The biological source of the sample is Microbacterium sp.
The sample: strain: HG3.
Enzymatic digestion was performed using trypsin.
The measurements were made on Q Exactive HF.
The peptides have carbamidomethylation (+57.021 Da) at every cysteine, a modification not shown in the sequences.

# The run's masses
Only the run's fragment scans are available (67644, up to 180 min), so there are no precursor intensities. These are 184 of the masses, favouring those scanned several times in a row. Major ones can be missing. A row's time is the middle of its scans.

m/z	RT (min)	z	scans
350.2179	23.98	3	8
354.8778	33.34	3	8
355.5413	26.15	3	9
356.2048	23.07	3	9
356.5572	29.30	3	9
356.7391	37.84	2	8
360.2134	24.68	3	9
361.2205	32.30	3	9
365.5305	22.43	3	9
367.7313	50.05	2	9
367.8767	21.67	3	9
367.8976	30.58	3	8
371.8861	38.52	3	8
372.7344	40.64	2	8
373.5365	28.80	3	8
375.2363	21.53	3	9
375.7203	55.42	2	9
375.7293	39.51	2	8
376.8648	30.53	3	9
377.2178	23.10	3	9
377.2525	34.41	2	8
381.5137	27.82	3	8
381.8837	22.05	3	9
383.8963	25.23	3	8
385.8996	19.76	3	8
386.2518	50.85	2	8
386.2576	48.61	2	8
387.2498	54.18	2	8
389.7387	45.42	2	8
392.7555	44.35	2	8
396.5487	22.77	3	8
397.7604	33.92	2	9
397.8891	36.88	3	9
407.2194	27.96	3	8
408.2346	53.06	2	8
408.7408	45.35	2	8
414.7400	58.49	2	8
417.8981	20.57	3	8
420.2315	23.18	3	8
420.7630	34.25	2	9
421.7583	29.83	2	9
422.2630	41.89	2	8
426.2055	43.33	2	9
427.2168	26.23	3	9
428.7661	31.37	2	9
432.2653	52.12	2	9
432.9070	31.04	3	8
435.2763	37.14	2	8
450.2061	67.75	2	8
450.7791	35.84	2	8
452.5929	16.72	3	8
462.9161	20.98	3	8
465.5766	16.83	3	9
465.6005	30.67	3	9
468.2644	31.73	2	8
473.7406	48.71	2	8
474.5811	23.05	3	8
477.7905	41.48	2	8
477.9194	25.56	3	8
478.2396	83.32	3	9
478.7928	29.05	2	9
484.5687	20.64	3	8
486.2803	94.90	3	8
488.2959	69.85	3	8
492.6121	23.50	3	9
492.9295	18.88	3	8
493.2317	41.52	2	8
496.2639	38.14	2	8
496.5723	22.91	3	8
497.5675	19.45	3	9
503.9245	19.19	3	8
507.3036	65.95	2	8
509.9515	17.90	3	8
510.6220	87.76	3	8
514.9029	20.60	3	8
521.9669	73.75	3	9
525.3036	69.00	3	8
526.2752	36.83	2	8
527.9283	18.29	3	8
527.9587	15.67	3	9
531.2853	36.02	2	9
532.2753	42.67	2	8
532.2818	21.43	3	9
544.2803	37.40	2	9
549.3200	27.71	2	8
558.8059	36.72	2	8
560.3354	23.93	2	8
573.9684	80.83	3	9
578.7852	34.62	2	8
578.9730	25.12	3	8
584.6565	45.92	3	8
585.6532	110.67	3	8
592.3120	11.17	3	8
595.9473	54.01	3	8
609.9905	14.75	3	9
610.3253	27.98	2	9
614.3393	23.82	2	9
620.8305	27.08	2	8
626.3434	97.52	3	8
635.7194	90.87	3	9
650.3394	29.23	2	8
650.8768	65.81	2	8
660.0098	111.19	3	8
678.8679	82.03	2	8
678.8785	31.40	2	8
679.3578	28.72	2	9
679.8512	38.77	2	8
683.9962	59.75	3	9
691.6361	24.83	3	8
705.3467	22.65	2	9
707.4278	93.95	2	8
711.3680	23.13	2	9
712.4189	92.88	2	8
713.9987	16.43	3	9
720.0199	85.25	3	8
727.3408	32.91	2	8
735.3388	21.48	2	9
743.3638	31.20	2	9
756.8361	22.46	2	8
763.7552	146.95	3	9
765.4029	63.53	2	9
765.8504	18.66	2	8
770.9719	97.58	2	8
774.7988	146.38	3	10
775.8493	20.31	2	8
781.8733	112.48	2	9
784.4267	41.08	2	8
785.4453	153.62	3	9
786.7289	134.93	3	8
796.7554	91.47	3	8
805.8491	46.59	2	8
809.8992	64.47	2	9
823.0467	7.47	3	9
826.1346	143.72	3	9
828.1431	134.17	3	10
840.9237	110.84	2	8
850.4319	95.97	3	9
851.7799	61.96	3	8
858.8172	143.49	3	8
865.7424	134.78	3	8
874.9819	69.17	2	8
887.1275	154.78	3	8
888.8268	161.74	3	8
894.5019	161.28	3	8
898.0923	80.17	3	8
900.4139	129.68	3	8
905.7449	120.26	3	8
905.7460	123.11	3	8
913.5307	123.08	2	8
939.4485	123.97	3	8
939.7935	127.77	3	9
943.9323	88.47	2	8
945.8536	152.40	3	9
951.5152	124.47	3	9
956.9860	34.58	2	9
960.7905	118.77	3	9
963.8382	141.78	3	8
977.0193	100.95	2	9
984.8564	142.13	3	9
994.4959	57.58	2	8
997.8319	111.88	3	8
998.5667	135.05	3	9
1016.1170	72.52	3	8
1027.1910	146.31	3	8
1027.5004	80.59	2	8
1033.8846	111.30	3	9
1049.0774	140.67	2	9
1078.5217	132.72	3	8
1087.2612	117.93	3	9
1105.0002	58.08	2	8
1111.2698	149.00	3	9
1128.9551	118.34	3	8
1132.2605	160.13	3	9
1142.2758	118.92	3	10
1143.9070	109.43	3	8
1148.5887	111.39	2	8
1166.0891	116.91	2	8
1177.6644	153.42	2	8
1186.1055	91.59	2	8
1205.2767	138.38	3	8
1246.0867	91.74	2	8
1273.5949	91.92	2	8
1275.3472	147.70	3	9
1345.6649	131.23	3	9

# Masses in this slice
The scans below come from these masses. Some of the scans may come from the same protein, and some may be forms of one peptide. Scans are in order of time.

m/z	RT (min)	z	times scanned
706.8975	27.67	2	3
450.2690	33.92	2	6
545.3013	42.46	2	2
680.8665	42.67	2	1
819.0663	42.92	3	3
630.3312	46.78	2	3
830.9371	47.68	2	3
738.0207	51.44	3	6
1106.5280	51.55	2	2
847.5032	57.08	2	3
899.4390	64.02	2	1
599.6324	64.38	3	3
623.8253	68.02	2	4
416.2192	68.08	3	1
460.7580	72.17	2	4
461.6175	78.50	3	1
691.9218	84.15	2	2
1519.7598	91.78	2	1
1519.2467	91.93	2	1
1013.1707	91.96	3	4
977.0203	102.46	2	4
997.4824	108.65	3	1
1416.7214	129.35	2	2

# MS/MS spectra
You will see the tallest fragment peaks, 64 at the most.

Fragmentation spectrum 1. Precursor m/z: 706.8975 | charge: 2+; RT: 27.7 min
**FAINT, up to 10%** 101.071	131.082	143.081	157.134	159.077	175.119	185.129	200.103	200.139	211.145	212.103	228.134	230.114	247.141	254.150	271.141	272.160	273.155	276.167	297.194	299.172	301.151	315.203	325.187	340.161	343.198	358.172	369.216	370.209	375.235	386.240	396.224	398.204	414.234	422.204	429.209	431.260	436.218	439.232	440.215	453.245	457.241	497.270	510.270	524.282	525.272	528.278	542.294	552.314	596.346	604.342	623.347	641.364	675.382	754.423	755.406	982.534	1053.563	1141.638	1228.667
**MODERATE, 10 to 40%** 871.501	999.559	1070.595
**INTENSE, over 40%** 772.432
Possible identities: {"LASAAQVPATQVTR": 0.99}
Ions assigned: 175.119: y1 | 276.167: y2 | 375.235: y3 | 604.342: y5 | 675.382: y6 | 772.432: y7 | 871.501: y8 | 999.559: y9 | 1070.595: y10 | 1141.638: y11 | 1228.667: y12 | 185.129: b2 | 272.160: b3 | 343.198: b4 | 414.234: b5 | 542.294: b6 | 641.364: b7 | 754.423: y7-H2O | 755.406: y7-NH3 | 982.534: y9-NH3 | 1053.563: y10-NH3 | 254.150: b3-H2O | 325.187: b4-H2O | 396.224: b5-H2O | 524.282: b6-H2O | 525.272: b6-NH3 | 623.347: b7-H2O | 157.134: a2 | 315.203: a4 | 386.240: a5 | 131.082: int AS-CO | 143.081: int AA | 159.077: int AS | 200.103: int AQ | 200.139: int QV-CO | 212.103: int TQ-H2O | 228.134: int QV | 230.114: int TQ | 271.141: int AAQ | 299.172: int AQV | 301.151: int ATQ | 358.172: int SAAQ | 369.216: int VPAT | 370.209: int AAQV | 398.204: int PATQ | 497.270: int PATQV | 101.071: immonium Q

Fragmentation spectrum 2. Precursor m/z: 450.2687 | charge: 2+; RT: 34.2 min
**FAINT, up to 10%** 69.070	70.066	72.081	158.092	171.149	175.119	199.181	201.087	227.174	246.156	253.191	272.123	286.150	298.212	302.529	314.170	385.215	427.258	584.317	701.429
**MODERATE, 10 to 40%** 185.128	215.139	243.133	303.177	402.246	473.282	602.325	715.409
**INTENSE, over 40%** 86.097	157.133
Possible identities: {"ALIEAVGAR": 0.99}
Ions assigned: 175.119: y1 | 246.156: y2 | 303.177: y3 | 402.246: y4 | 473.282: y5 | 602.325: y6 | 715.409: y7 | 185.128: b2 | 298.212: b3 | 427.258: b4 | 158.092: y1-NH3 | 286.150: y3-NH3 | 385.215: y4-NH3 | 584.317: y6-H2O | 157.133: a2 | 199.181: int LI-CO | 201.087: int EA | 215.139: int IE-CO | 227.174: int LI | 243.133: int IE | 314.170: int IEA | 72.081: immonium V | 86.097: immonium L/I

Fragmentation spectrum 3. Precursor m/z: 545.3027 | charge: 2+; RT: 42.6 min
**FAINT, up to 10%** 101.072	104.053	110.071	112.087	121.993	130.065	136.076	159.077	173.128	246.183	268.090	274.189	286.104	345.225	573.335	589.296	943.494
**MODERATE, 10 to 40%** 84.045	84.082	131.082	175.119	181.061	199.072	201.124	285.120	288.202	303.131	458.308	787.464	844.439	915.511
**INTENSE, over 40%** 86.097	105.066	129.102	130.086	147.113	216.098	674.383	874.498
Possible identities: {"SQSLTDLAVR": 0.90}
Ions assigned: 175.119: y1 | 274.189: y2 | 345.225: y3 | 458.308: y4 | 573.335: y5 | 674.383: y6 | 787.464: y7 | 874.498: y8 | 216.098: b2 | 303.131: b3 | 199.072: b2-NH3 | 285.120: b3-H2O | 286.104: b3-NH3 | 173.128: int SL-CO | 201.124: int SL | 84.045: immonium Q-NH3 | 86.097: immonium L/I | 101.072: immonium Q | 112.087: immonium R-NH3

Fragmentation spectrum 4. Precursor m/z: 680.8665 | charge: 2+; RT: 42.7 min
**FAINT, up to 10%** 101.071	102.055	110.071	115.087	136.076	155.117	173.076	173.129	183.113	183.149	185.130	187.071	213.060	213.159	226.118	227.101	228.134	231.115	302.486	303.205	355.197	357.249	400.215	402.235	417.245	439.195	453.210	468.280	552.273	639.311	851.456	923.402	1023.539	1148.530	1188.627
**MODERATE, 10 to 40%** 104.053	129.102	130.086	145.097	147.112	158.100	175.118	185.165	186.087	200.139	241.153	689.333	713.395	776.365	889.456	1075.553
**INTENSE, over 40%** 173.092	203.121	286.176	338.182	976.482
Possible identities: {"TALVSLSHVDYR": 0.99}
Ions assigned: 175.118: y1 | 338.182: y2 | 453.210: y3 | 552.273: y4 | 689.333: y5 | 776.365: y6 | 889.456: y7 | 976.482: y8 | 1075.553: y9 | 1188.627: y10 | 173.092: b2 | 286.176: b3 | 1023.539: b10 | 145.097: a2 | 185.130: int AL | 185.165: int LV-CO | 213.159: int LV | 439.195: int SHVD | 110.071: immonium H | 136.076: immonium Y

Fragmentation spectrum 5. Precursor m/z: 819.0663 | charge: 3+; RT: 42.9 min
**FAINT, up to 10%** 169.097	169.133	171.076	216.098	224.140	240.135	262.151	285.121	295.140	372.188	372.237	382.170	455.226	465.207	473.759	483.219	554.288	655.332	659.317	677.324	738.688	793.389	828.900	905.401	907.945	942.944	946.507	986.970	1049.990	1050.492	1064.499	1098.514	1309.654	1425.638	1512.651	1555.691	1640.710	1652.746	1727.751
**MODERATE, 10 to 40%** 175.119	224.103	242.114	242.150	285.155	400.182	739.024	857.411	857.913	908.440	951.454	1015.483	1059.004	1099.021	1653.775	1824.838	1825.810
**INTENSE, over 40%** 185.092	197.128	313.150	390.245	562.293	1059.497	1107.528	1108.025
Possible identities: {"AAVPSGASTGAFEAYELRDGDKSR": 0.99}
Ions assigned: 175.119: y1 | 262.151: y2 | 390.245: y3 | 562.293: y5 | 677.324: y6 | 946.507: y8 | 473.759: y8++ | 1309.654: y11 | 655.332: y11++ | 793.389: y13++ | 828.900: y14++ | 857.411: y15++ | 907.945: y16++ | 951.454: y17++ | 986.970: y18++ | 1015.483: y19++ | 1059.004: y20++ | 1107.528: y21++ | 738.688: y21+++ | 242.150: b3 | 554.288: b7 | 372.237: y3-H2O | 659.317: y6-H2O | 942.944: y17-NH3++ | 1049.990: y20-H2O++ | 1050.492: y20-NH3++ | 1098.514: y21-H2O++ | 1099.021: y21-NH3++ | 224.140: b3-H2O | 169.133: int VP-CO | 185.092: int PS | 197.128: int VP | 216.098: int SGA | 224.103: int PSG-H2O | 242.114: int PSG | 313.150: int PSGA | 400.182: int PSGAS | 857.913: y15++ isotope | 908.440: y16++ isotope | 1059.497: y20++ isotope | 1108.025: y21++ isotope

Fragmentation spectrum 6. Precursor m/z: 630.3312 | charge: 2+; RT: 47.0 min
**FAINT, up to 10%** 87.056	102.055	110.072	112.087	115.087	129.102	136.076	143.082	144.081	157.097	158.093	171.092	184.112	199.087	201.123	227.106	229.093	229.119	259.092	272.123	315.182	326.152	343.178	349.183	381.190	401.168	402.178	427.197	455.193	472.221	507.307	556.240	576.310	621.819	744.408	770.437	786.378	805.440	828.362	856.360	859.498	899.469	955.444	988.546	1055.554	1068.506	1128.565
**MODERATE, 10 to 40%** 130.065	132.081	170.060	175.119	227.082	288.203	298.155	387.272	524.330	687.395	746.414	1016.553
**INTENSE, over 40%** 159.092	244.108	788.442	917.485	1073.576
Possible identities: {"WGVETYHVLR": 0.99}
Ions assigned: 175.119: y1 | 288.203: y2 | 387.272: y3 | 524.330: y4 | 687.395: y5 | 788.442: y6 | 917.485: y7 | 1016.553: y8 | 1073.576: y9 | 244.108: b2 | 343.178: b3 | 472.221: b4 | 158.093: y1-NH3 | 507.307: y4-NH3 | 770.437: y6-H2O | 899.469: y7-H2O | 1055.554: y9-H2O | 315.182: a3 | 621.819: precursor-NH3++ | 129.102: int GV-CO | 157.097: int GV | 201.123: int VE-CO | 229.119: int VE | 402.178: int TYH | 102.055: immonium E | 110.072: immonium H | 112.087: immonium R-NH3 | 136.076: immonium Y | 159.092: immonium W

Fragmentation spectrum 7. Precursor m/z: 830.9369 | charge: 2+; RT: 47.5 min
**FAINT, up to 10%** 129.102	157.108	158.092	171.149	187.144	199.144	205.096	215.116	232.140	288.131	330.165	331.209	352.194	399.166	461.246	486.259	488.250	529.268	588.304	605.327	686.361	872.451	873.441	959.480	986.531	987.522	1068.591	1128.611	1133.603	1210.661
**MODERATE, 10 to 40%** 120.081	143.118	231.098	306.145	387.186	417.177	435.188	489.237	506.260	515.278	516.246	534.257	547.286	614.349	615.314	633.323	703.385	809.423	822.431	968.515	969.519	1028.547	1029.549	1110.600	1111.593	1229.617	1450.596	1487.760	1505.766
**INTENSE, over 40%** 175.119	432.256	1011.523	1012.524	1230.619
Possible identities: {"FGTEVVPLDRDTVGR": 0.99}
Ions assigned: 175.119: y1 | 232.140: y2 | 331.209: y3 | 432.256: y4 | 547.286: y5 | 703.385: y6 | 1028.547: y9 | 205.096: b2 | 306.145: b3 | 435.188: b4 | 534.257: b5 | 633.323: b6 | 1229.617: b11 | 615.314: b11++ | 157.108: y1-H2O | 158.092: y1-NH3 | 215.116: y2-NH3 | 529.268: y5-H2O | 686.361: y6-NH3 | 1011.523: y9-NH3 | 506.260: y9-NH3++ | 1110.600: y10-NH3 | 605.327: y11-NH3++ | 288.131: b3-H2O | 417.177: b4-H2O | 516.246: b5-H2O | 822.431: precursor-NH3++ | 171.149: int VV-CO | 199.144: int VV | 231.098: int TE | 330.165: int TEV | 387.186: int GTEV | 120.081: immonium F | 1012.524: y9-NH3 isotope

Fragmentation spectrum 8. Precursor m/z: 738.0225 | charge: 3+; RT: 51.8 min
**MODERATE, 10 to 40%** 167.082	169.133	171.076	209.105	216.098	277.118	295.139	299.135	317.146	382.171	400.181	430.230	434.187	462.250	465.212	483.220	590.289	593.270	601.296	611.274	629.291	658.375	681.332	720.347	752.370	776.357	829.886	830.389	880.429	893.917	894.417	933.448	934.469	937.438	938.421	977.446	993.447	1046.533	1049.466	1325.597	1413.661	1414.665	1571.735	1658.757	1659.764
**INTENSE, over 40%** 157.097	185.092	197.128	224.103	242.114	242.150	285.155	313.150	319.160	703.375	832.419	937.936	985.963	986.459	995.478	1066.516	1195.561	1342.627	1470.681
Relative to scan 5, the neutral mass is about 243.13 Da lighter. Recurring here: scan 5's b3. Shifted by that mass, divided by the ion's charge: scan 5's y5 to 319.160 (y3 here), y6 to 434.187 (y4 here), y8 to 703.375 (y6 here), y11 to 1066.516 (y9 here), y17++ to 829.886 (y15++ here).
Possible identities: {"AAVPSGASTGAFEAYELRDGDK": 0.99}
Ions assigned: 319.160: y3 | 434.187: y4 | 590.289: y5 | 703.375: y6 | 832.419: y7 | 995.478: y8 | 1066.516: y9 | 1195.561: y10 | 1342.627: y11 | 1413.661: y12 | 1470.681: y13 | 1571.735: y14 | 1658.757: y15 | 829.886: y15++ | 893.917: y17++ | 937.438: y18++ | 985.963: y19++ | 242.150: b3 | 1325.597: y11-NH3 | 977.446: y19-NH3++ | 216.098: int SGA | 224.103: int PSG-H2O | 242.114: int PSG | 313.150: int PSGA | 317.146: int GAST | 400.181: int PSGAS | 830.389: y15++ isotope | 894.417: y17++ isotope | 937.936: y18++ isotope | 986.459: y19++ isotope | 1414.665: y12 isotope | 1659.764: y15 isotope

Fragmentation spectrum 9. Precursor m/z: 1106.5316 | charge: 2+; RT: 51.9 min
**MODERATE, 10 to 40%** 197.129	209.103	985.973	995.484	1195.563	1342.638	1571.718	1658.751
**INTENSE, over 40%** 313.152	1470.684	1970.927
Same neutral mass as scan 8, at another charge and at about the same time. Shared peaks include that scan's y8, y10, y11, y13, y14, y15 and y19++.
Possible identities: {"AAVPSGASTGAFEAYELRDGDK": 0.90}
Ions assigned: 995.484: y8 | 1195.563: y10 | 1342.638: y11 | 1470.684: y13 | 1571.718: y14 | 1658.751: y15 | 1970.927: y19 | 985.973: y19++ | 197.129: int VP | 313.152: int PSGA

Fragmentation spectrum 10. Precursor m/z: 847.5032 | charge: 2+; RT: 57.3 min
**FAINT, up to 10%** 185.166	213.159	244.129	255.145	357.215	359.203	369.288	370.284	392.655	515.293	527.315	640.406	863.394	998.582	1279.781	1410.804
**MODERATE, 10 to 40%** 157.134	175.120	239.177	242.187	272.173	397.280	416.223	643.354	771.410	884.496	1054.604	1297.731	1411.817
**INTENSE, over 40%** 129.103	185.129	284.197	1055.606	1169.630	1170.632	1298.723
Possible identities: {"IAVLKDGLLQQVGSPR": 0.99}
Ions assigned: 175.120: y1 | 272.173: y2 | 359.203: y3 | 416.223: y4 | 515.293: y5 | 643.354: y6 | 771.410: y7 | 884.496: y8 | 1054.604: y10 | 1169.630: y11 | 1297.731: y12 | 1410.804: y13 | 185.129: b2 | 284.197: b3 | 397.280: b4 | 640.406: b6 | 255.145: y2-NH3 | 157.134: a2 | 369.288: a4 | 185.166: int VL-CO | 213.159: int VL | 242.187: int LK | 244.129: int KD | 357.215: int LKD | 1055.606: y10 isotope

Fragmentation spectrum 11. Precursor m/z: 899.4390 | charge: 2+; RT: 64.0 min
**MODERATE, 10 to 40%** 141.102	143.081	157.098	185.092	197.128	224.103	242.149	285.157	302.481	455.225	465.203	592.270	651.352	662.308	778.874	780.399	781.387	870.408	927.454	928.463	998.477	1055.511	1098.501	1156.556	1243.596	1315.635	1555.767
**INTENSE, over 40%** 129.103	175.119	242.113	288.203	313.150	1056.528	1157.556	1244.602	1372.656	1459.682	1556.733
Possible identities: not identified

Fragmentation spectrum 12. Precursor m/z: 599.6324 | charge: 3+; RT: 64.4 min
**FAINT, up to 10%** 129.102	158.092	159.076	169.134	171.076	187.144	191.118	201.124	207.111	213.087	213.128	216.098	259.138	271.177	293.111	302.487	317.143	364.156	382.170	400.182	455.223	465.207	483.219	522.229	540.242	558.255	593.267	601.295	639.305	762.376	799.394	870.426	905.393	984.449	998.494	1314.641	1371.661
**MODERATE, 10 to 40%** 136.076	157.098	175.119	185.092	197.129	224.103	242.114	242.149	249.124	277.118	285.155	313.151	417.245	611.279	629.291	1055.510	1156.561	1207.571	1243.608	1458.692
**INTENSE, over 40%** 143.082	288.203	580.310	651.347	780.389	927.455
Compared with scan 8, this peptide measures about 415.17 Da lighter. Shared peaks include that scan's b3. Shifted by that mass: scan 8's y5 to 175.119 (y1 here), y6 to 288.203 (y2 here), y7 to 417.245 (y3 here), y8 to 580.310 (y4 here), y9 to 651.347 (y5 here).
Possible identities: {"AAVPSGASTGAFEAYELR": 0.99}
Ions assigned: 175.119: y1 | 288.203: y2 | 417.245: y3 | 580.310: y4 | 651.347: y5 | 780.389: y6 | 927.455: y7 | 998.494: y8 | 1055.510: y9 | 1156.561: y10 | 1243.608: y11 | 1314.641: y12 | 1371.661: y13 | 1458.692: y14 | 143.082: b2 | 242.149: b3 | 799.394: b10 | 870.426: b11 | 158.092: y1-NH3 | 271.177: y2-NH3 | 762.376: y6-H2O | 455.223: y7-H2O++ | 157.098: int PS-CO | 159.076: int AS | 169.134: int VP-CO | 185.092: int PS | 197.129: int VP | 216.098: int SGA | 224.103: int PSG-H2O | 242.114: int PSG | 249.124: int FE-CO | 277.118: int FE | 313.151: int PSGA | 317.143: int GAST | 400.182: int PSGAS | 136.076: immonium Y

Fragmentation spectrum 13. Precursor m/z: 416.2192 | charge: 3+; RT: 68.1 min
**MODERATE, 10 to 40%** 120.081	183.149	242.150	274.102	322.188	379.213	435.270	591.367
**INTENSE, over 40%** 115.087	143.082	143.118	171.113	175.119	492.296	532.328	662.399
Possible identities: {"AAADSADLPLFR": 0.90}
Ions assigned: 175.119: y1 | 322.188: y2 | 435.270: y3 | 532.328: y4 | 143.082: b2 | 115.087: a2 | 274.102: int ADS | 120.081: immonium F

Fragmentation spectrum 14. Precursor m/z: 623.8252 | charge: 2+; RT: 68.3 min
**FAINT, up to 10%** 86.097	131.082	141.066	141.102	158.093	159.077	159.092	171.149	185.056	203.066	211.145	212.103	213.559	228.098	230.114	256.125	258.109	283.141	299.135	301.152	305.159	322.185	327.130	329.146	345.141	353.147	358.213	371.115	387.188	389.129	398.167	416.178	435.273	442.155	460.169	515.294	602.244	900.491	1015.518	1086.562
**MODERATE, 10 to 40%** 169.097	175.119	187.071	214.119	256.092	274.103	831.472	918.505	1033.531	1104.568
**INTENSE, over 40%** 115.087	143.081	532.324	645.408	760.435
Same neutral mass as scan 13, at another charge and at about the same time. The peaks in common include scan 13's b2, y1, y2, y3 and y4.
Possible identities: {"AAADSADLPLFR": 0.99}
Ions assigned: 175.119: y1 | 322.185: y2 | 435.273: y3 | 532.324: y4 | 645.408: y5 | 760.435: y6 | 831.472: y7 | 918.505: y8 | 1033.531: y9 | 1104.568: y10 | 143.081: b2 | 214.119: b3 | 329.146: b4 | 416.178: b5 | 602.244: b7 | 158.093: y1-NH3 | 305.159: y2-NH3 | 515.294: y4-NH3 | 900.491: y8-H2O | 1015.518: y9-H2O | 1086.562: y10-H2O | 398.167: b5-H2O | 115.087: a2 | 301.152: a4 | 131.082: int SA-CO | 141.066: int SA-H2O | 159.077: int SA | 185.056: int DS-H2O | 187.071: int AD | 203.066: int DS | 211.145: int LP | 256.092: int ADS-H2O | 258.109: int AAD | 274.103: int ADS | 345.141: int AADS | 358.213: int PLF | 387.188: int SADL | 389.129: int DSAD | 86.097: immonium L/I

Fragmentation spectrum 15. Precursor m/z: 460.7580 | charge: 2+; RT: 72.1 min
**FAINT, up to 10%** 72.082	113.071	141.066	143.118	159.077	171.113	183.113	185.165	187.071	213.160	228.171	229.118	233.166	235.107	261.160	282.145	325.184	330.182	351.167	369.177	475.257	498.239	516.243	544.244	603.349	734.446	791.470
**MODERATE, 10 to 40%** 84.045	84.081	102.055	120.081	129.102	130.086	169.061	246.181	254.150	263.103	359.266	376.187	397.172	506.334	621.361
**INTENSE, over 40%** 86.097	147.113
Possible identities: {"EGLDFLVK": 0.99}
Ions assigned: 147.113: y1 | 246.181: y2 | 359.266: y3 | 506.334: y4 | 621.361: y5 | 734.446: y6 | 791.470: y7 | 187.071: b2 | 129.102: y1-H2O | 130.086: y1-NH3 | 228.171: y2-H2O | 603.349: y5-H2O | 169.061: b2-H2O | 282.145: b3-H2O | 397.172: b4-H2O | 544.244: b5-H2O | 102.055: a1 | 159.077: a2 | 143.118: int GL-CO | 171.113: int GL | 185.165: int LV-CO | 213.160: int LV | 229.118: int LD | 233.166: int FL-CO | 235.107: int DF-CO | 261.160: int FL | 263.103: int DF | 376.187: int LDF | 475.257: int DFLV | 72.082: immonium V | 84.045: immonium E-H2O | 84.081: immonium K-NH3 | 86.097: immonium L/I | 120.081: immonium F

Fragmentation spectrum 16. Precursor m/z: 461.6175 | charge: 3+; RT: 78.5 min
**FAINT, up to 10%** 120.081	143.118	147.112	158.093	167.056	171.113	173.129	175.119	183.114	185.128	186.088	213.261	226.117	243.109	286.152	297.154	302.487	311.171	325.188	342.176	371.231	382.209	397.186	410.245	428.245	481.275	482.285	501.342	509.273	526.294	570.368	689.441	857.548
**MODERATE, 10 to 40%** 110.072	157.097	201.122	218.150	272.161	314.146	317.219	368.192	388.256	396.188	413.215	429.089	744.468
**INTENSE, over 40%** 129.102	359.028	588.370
Possible identities: {"VGANAILGVSLAVAK": 0.99}
Ions assigned: 147.112: y1 | 218.150: y2 | 317.219: y3 | 388.256: y4 | 501.342: y5 | 588.370: y6 | 744.468: y8 | 857.548: y9 | 157.097: b2 | 342.176: b4 | 413.215: b5 | 526.294: b6 | 201.122: y2-NH3 | 371.231: y4-NH3 | 570.368: y6-H2O | 396.188: b5-NH3 | 509.273: b6-NH3 | 129.102: a2 | 143.118: int LG-CO | 158.093: int AN-CO | 171.113: int LG | 185.128: int AI | 186.088: int AN | 243.109: int GAN | 272.161: int SLA | 314.146: int GANA

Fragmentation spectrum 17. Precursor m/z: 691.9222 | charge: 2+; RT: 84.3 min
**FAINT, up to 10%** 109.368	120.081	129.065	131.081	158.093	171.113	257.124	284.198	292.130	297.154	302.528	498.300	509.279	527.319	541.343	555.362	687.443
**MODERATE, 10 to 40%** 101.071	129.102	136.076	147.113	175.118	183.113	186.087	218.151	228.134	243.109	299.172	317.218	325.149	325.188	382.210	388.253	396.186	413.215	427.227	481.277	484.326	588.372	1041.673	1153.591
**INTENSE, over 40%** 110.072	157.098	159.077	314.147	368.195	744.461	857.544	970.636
The same neutral mass as scan 16, in a different charge state, but 6 min later. Shared peaks include scan 16's b5, y1, y2, y3, y4, y6, y8 and y9.
Possible identities: {"VGANAILGVSLAVAK": 0.99}
Ions assigned: 147.113: y1 | 218.151: y2 | 317.218: y3 | 388.253: y4 | 588.372: y6 | 687.443: y7 | 744.461: y8 | 857.544: y9 | 970.636: y10 | 1041.673: y11 | 157.098: b2 | 228.134: b3 | 413.215: b5 | 325.149: b4-NH3 | 396.186: b5-NH3 | 509.279: b6-NH3 | 129.102: a2 | 101.071: int GA-CO | 129.065: int GA | 158.093: int AN-CO | 171.113: int LG | 186.087: int AN | 243.109: int GAN | 257.124: int ANA | 284.198: int ILG | 299.172: int NAI | 314.147: int GANA

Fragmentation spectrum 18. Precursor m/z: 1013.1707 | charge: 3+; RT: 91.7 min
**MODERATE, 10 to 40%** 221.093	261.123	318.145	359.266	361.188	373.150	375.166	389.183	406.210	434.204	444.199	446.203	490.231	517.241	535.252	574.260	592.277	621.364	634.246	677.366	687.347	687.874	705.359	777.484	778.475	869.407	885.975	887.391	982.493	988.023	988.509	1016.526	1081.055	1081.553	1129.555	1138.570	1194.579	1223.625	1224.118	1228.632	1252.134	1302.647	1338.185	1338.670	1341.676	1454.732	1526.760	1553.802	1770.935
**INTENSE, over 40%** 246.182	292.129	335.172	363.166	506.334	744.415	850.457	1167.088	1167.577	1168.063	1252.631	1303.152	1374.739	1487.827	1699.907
Compared with scan 15, this peptide measures about 2116.99 Da heavier. Recurring here: scan 15's y2, y3, y4 and y5.
Possible identities: {"AAGYATGLGDEGGFAPDLPSNREGLDFLVK": 0.99}
Ions assigned: 246.182: y2 | 359.266: y3 | 506.334: y4 | 621.364: y5 | 1374.739: y12 | 687.874: y12++ | 1487.827: y13 | 744.415: y13++ | 1699.907: y15 | 850.457: y15++ | 1770.935: y16 | 885.975: y16++ | 988.023: y18++ | 1016.526: y19++ | 1081.055: y20++ | 1138.570: y21++ | 1167.088: y22++ | 1223.625: y23++ | 1252.134: y24++ | 1302.647: y25++ | 1338.185: y26++ | 363.166: b4 | 434.204: b5 | 535.252: b6 | 592.277: b7 | 705.359: b8 | 1129.555: y21-H2O++ | 517.241: b6-H2O | 574.260: b7-H2O | 687.347: b8-H2O | 335.172: a4 | 406.210: a5 | 677.366: a8 | 221.093: int GY | 292.129: int AGY | 1081.553: y20++ isotope | 1224.118: y23++ isotope | 1252.631: y24++ isotope | 1303.152: y25++ isotope

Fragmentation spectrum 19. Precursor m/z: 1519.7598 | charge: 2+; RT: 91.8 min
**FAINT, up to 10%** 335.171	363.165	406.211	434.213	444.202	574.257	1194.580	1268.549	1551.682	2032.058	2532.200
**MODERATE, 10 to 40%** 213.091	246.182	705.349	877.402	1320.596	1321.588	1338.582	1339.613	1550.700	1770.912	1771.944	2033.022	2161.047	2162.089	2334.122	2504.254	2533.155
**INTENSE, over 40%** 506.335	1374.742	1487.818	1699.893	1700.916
Possible identities: {"AAGYATGLGDEGGFAPDLPSNREGLDFLVK with an M+1 precursor": 0.90}
Ions assigned: 246.182: y2 | 506.335: y4 | 1374.742: y12 | 1487.818: y13 | 1699.893: y15 | 1770.912: y16 | 2032.058: y19 | 363.165: b4 | 705.349: b8 | 877.402: b10 | 1338.582: b15 | 1550.700: b17 | 2532.200: b26 | 574.257: b7-H2O | 1320.596: b15-H2O | 335.171: a4 | 1321.588: b15-H2O isotope

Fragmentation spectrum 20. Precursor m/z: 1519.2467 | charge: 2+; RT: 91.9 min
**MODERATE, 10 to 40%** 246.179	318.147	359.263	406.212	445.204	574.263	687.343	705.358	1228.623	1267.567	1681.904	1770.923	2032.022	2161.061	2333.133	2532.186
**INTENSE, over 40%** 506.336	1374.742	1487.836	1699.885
Same neutral mass as scan 18, at another charge and at about the same time. The peaks in common include that scan's b8, y2, y3, y4, y12, y13, y15 and y16.
Possible identities: {"AAGYATGLGDEGGFAPDLPSNREGLDFLVK": 0.90}
Ions assigned: 246.179: y2 | 359.263: y3 | 506.336: y4 | 1374.742: y12 | 1487.836: y13 | 1699.885: y15 | 1770.923: y16 | 2032.022: y19 | 2161.061: y20 | 2333.133: y22 | 705.358: b8 | 1267.567: b14 | 2532.186: b26 | 1681.904: y15-H2O | 574.263: b7-H2O | 687.343: b8-H2O

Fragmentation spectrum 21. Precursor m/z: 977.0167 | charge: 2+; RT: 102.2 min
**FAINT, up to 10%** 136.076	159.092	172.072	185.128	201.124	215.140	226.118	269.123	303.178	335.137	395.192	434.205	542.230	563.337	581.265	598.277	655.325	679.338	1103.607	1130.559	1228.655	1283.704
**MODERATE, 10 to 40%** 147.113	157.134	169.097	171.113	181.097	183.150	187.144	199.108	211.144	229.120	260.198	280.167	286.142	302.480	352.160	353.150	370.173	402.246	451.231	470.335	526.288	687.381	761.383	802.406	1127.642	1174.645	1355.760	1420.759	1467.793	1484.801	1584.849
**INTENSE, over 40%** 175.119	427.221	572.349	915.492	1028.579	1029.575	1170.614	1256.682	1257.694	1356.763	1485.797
Possible identities: {"GNPTVEVEVLLDDGIVQR": 0.99}
Ions assigned: 175.119: y1 | 303.178: y2 | 402.246: y3 | 572.349: y5 | 687.381: y6 | 802.406: y7 | 915.492: y8 | 1028.579: y9 | 1127.642: y10 | 1256.682: y11 | 1355.760: y12 | 1484.801: y13 | 172.072: b2 | 269.123: b3 | 370.173: b4 | 598.277: b6 | 352.160: b4-H2O | 353.150: b4-NH3 | 451.231: b5-H2O | 581.265: b6-NH3 | 679.338: b7-H2O | 286.142: int DGI | 427.221: int PTVE | 526.288: int PTVEV | 1257.694: y11 isotope

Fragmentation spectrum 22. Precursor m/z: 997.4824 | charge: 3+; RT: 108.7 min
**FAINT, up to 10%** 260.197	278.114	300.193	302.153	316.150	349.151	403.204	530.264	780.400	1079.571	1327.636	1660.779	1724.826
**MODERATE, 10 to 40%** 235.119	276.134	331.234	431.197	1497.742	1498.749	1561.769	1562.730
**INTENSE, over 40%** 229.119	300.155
Possible identities: {"DIAMVFQNYALYPHM[Oxidation]TVAENMGFALK": 0.65, "DIAMVFQNYALYPHMTVAENM[Oxidation]GFALK": 0.25}
Ions assigned, taking the likeliest candidate: 260.197: y2 | 331.234: y3 | 780.400: y7 | 1327.636: y12 | 1724.826: y15 | 229.119: b2 | 300.155: b3 | 431.197: b4 | 530.264: b5 | 403.204: a4 | 235.119: int PH | 276.134: int FQ | 278.114: int NY | 302.153: int AMV | 349.151: int NYA

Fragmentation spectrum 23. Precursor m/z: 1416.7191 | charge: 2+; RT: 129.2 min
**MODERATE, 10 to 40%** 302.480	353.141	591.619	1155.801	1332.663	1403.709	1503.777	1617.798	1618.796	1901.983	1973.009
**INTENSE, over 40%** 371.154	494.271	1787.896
Possible identities: {"AGFTPGTDIALGLDVAATEFFKDGVYR with an M+1 precursor": 0.60}
Ions assigned: 494.271: y4 | 1332.663: y11 | 1403.709: y12 | 1617.798: y14 | 1787.896: y16 | 371.154: int PGTD | 1618.796: y14 isotope

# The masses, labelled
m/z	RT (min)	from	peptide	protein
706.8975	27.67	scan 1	LASAAQVPATQVTR	hisD
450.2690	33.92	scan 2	ALIEAVGAR	eno
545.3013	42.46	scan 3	SQSLTDLAVR	Kynureninase (A0AAJ6AMB6)
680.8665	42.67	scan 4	TALVSLSHVDYR	Kynureninase (A0AAJ6AMB6)
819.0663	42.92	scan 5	AAVPSGASTGAFEAYELRDGDKSR	eno
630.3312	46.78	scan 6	WGVETYHVLR	eno
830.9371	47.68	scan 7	FGTEVVPLDRDTVGR	ugpC
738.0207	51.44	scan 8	AAVPSGASTGAFEAYELRDGDK	eno
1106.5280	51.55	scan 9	AAVPSGASTGAFEAYELRDGDK	eno
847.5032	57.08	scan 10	IAVLKDGLLQQVGSPR	ugpC
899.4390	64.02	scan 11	unlabelled	-
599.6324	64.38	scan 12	AAVPSGASTGAFEAYELR	eno
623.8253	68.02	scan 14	AAADSADLPLFR	eno
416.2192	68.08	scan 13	AAADSADLPLFR	eno
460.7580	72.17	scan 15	EGLDFLVK	eno
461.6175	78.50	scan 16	VGANAILGVSLAVAK	eno
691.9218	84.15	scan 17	VGANAILGVSLAVAK	eno
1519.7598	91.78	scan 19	AAGYATGLGDEGGFAPDLPSNREGLDFLVK with an M+1 precursor	eno
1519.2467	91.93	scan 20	AAGYATGLGDEGGFAPDLPSNREGLDFLVK	eno
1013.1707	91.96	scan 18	AAGYATGLGDEGGFAPDLPSNREGLDFLVK	eno
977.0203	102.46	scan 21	GNPTVEVEVLLDDGIVQR	eno
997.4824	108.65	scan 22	DIAMVFQNYALYPHM[Oxidation]TVAENMGFALK (site uncertain)	ugpC
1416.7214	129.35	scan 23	AGFTPGTDIALGLDVAATEFFKDGVYR with an M+1 precursor (uncertain)	eno, if the peptide is right

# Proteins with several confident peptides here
- Scans 2, 5, 6, 8, 9, 12, 13, 14, 15, 16, 17, 18, 19, 20 and 21: 10 peptides of Phosphopyruvate hydratase (eno, A0ACD4B373, Microbacterium maritypicum). These scans cover residues 2-10, 17-58, 106-132, 181-190 and 195-224 of its 426 residues. Scan 23 may belong here too.
- Scans 3 and 4: 2 peptides of Kynureninase (PWF71_14335, A0AAJ6AMB6, Microbacterium maritypicum). These scans cover residues 174-185 and 318-327 of its 412 residues.
- Scans 7, 10 and 22: 3 peptides of Sn-glycerol-3-phosphate ABC transporter ATP-binding protein UgpC (ugpC, A0ACD4B422, Microbacterium maritypicum). These scans cover residues 78-103, 206-221 and 255-269 of its 367 residues.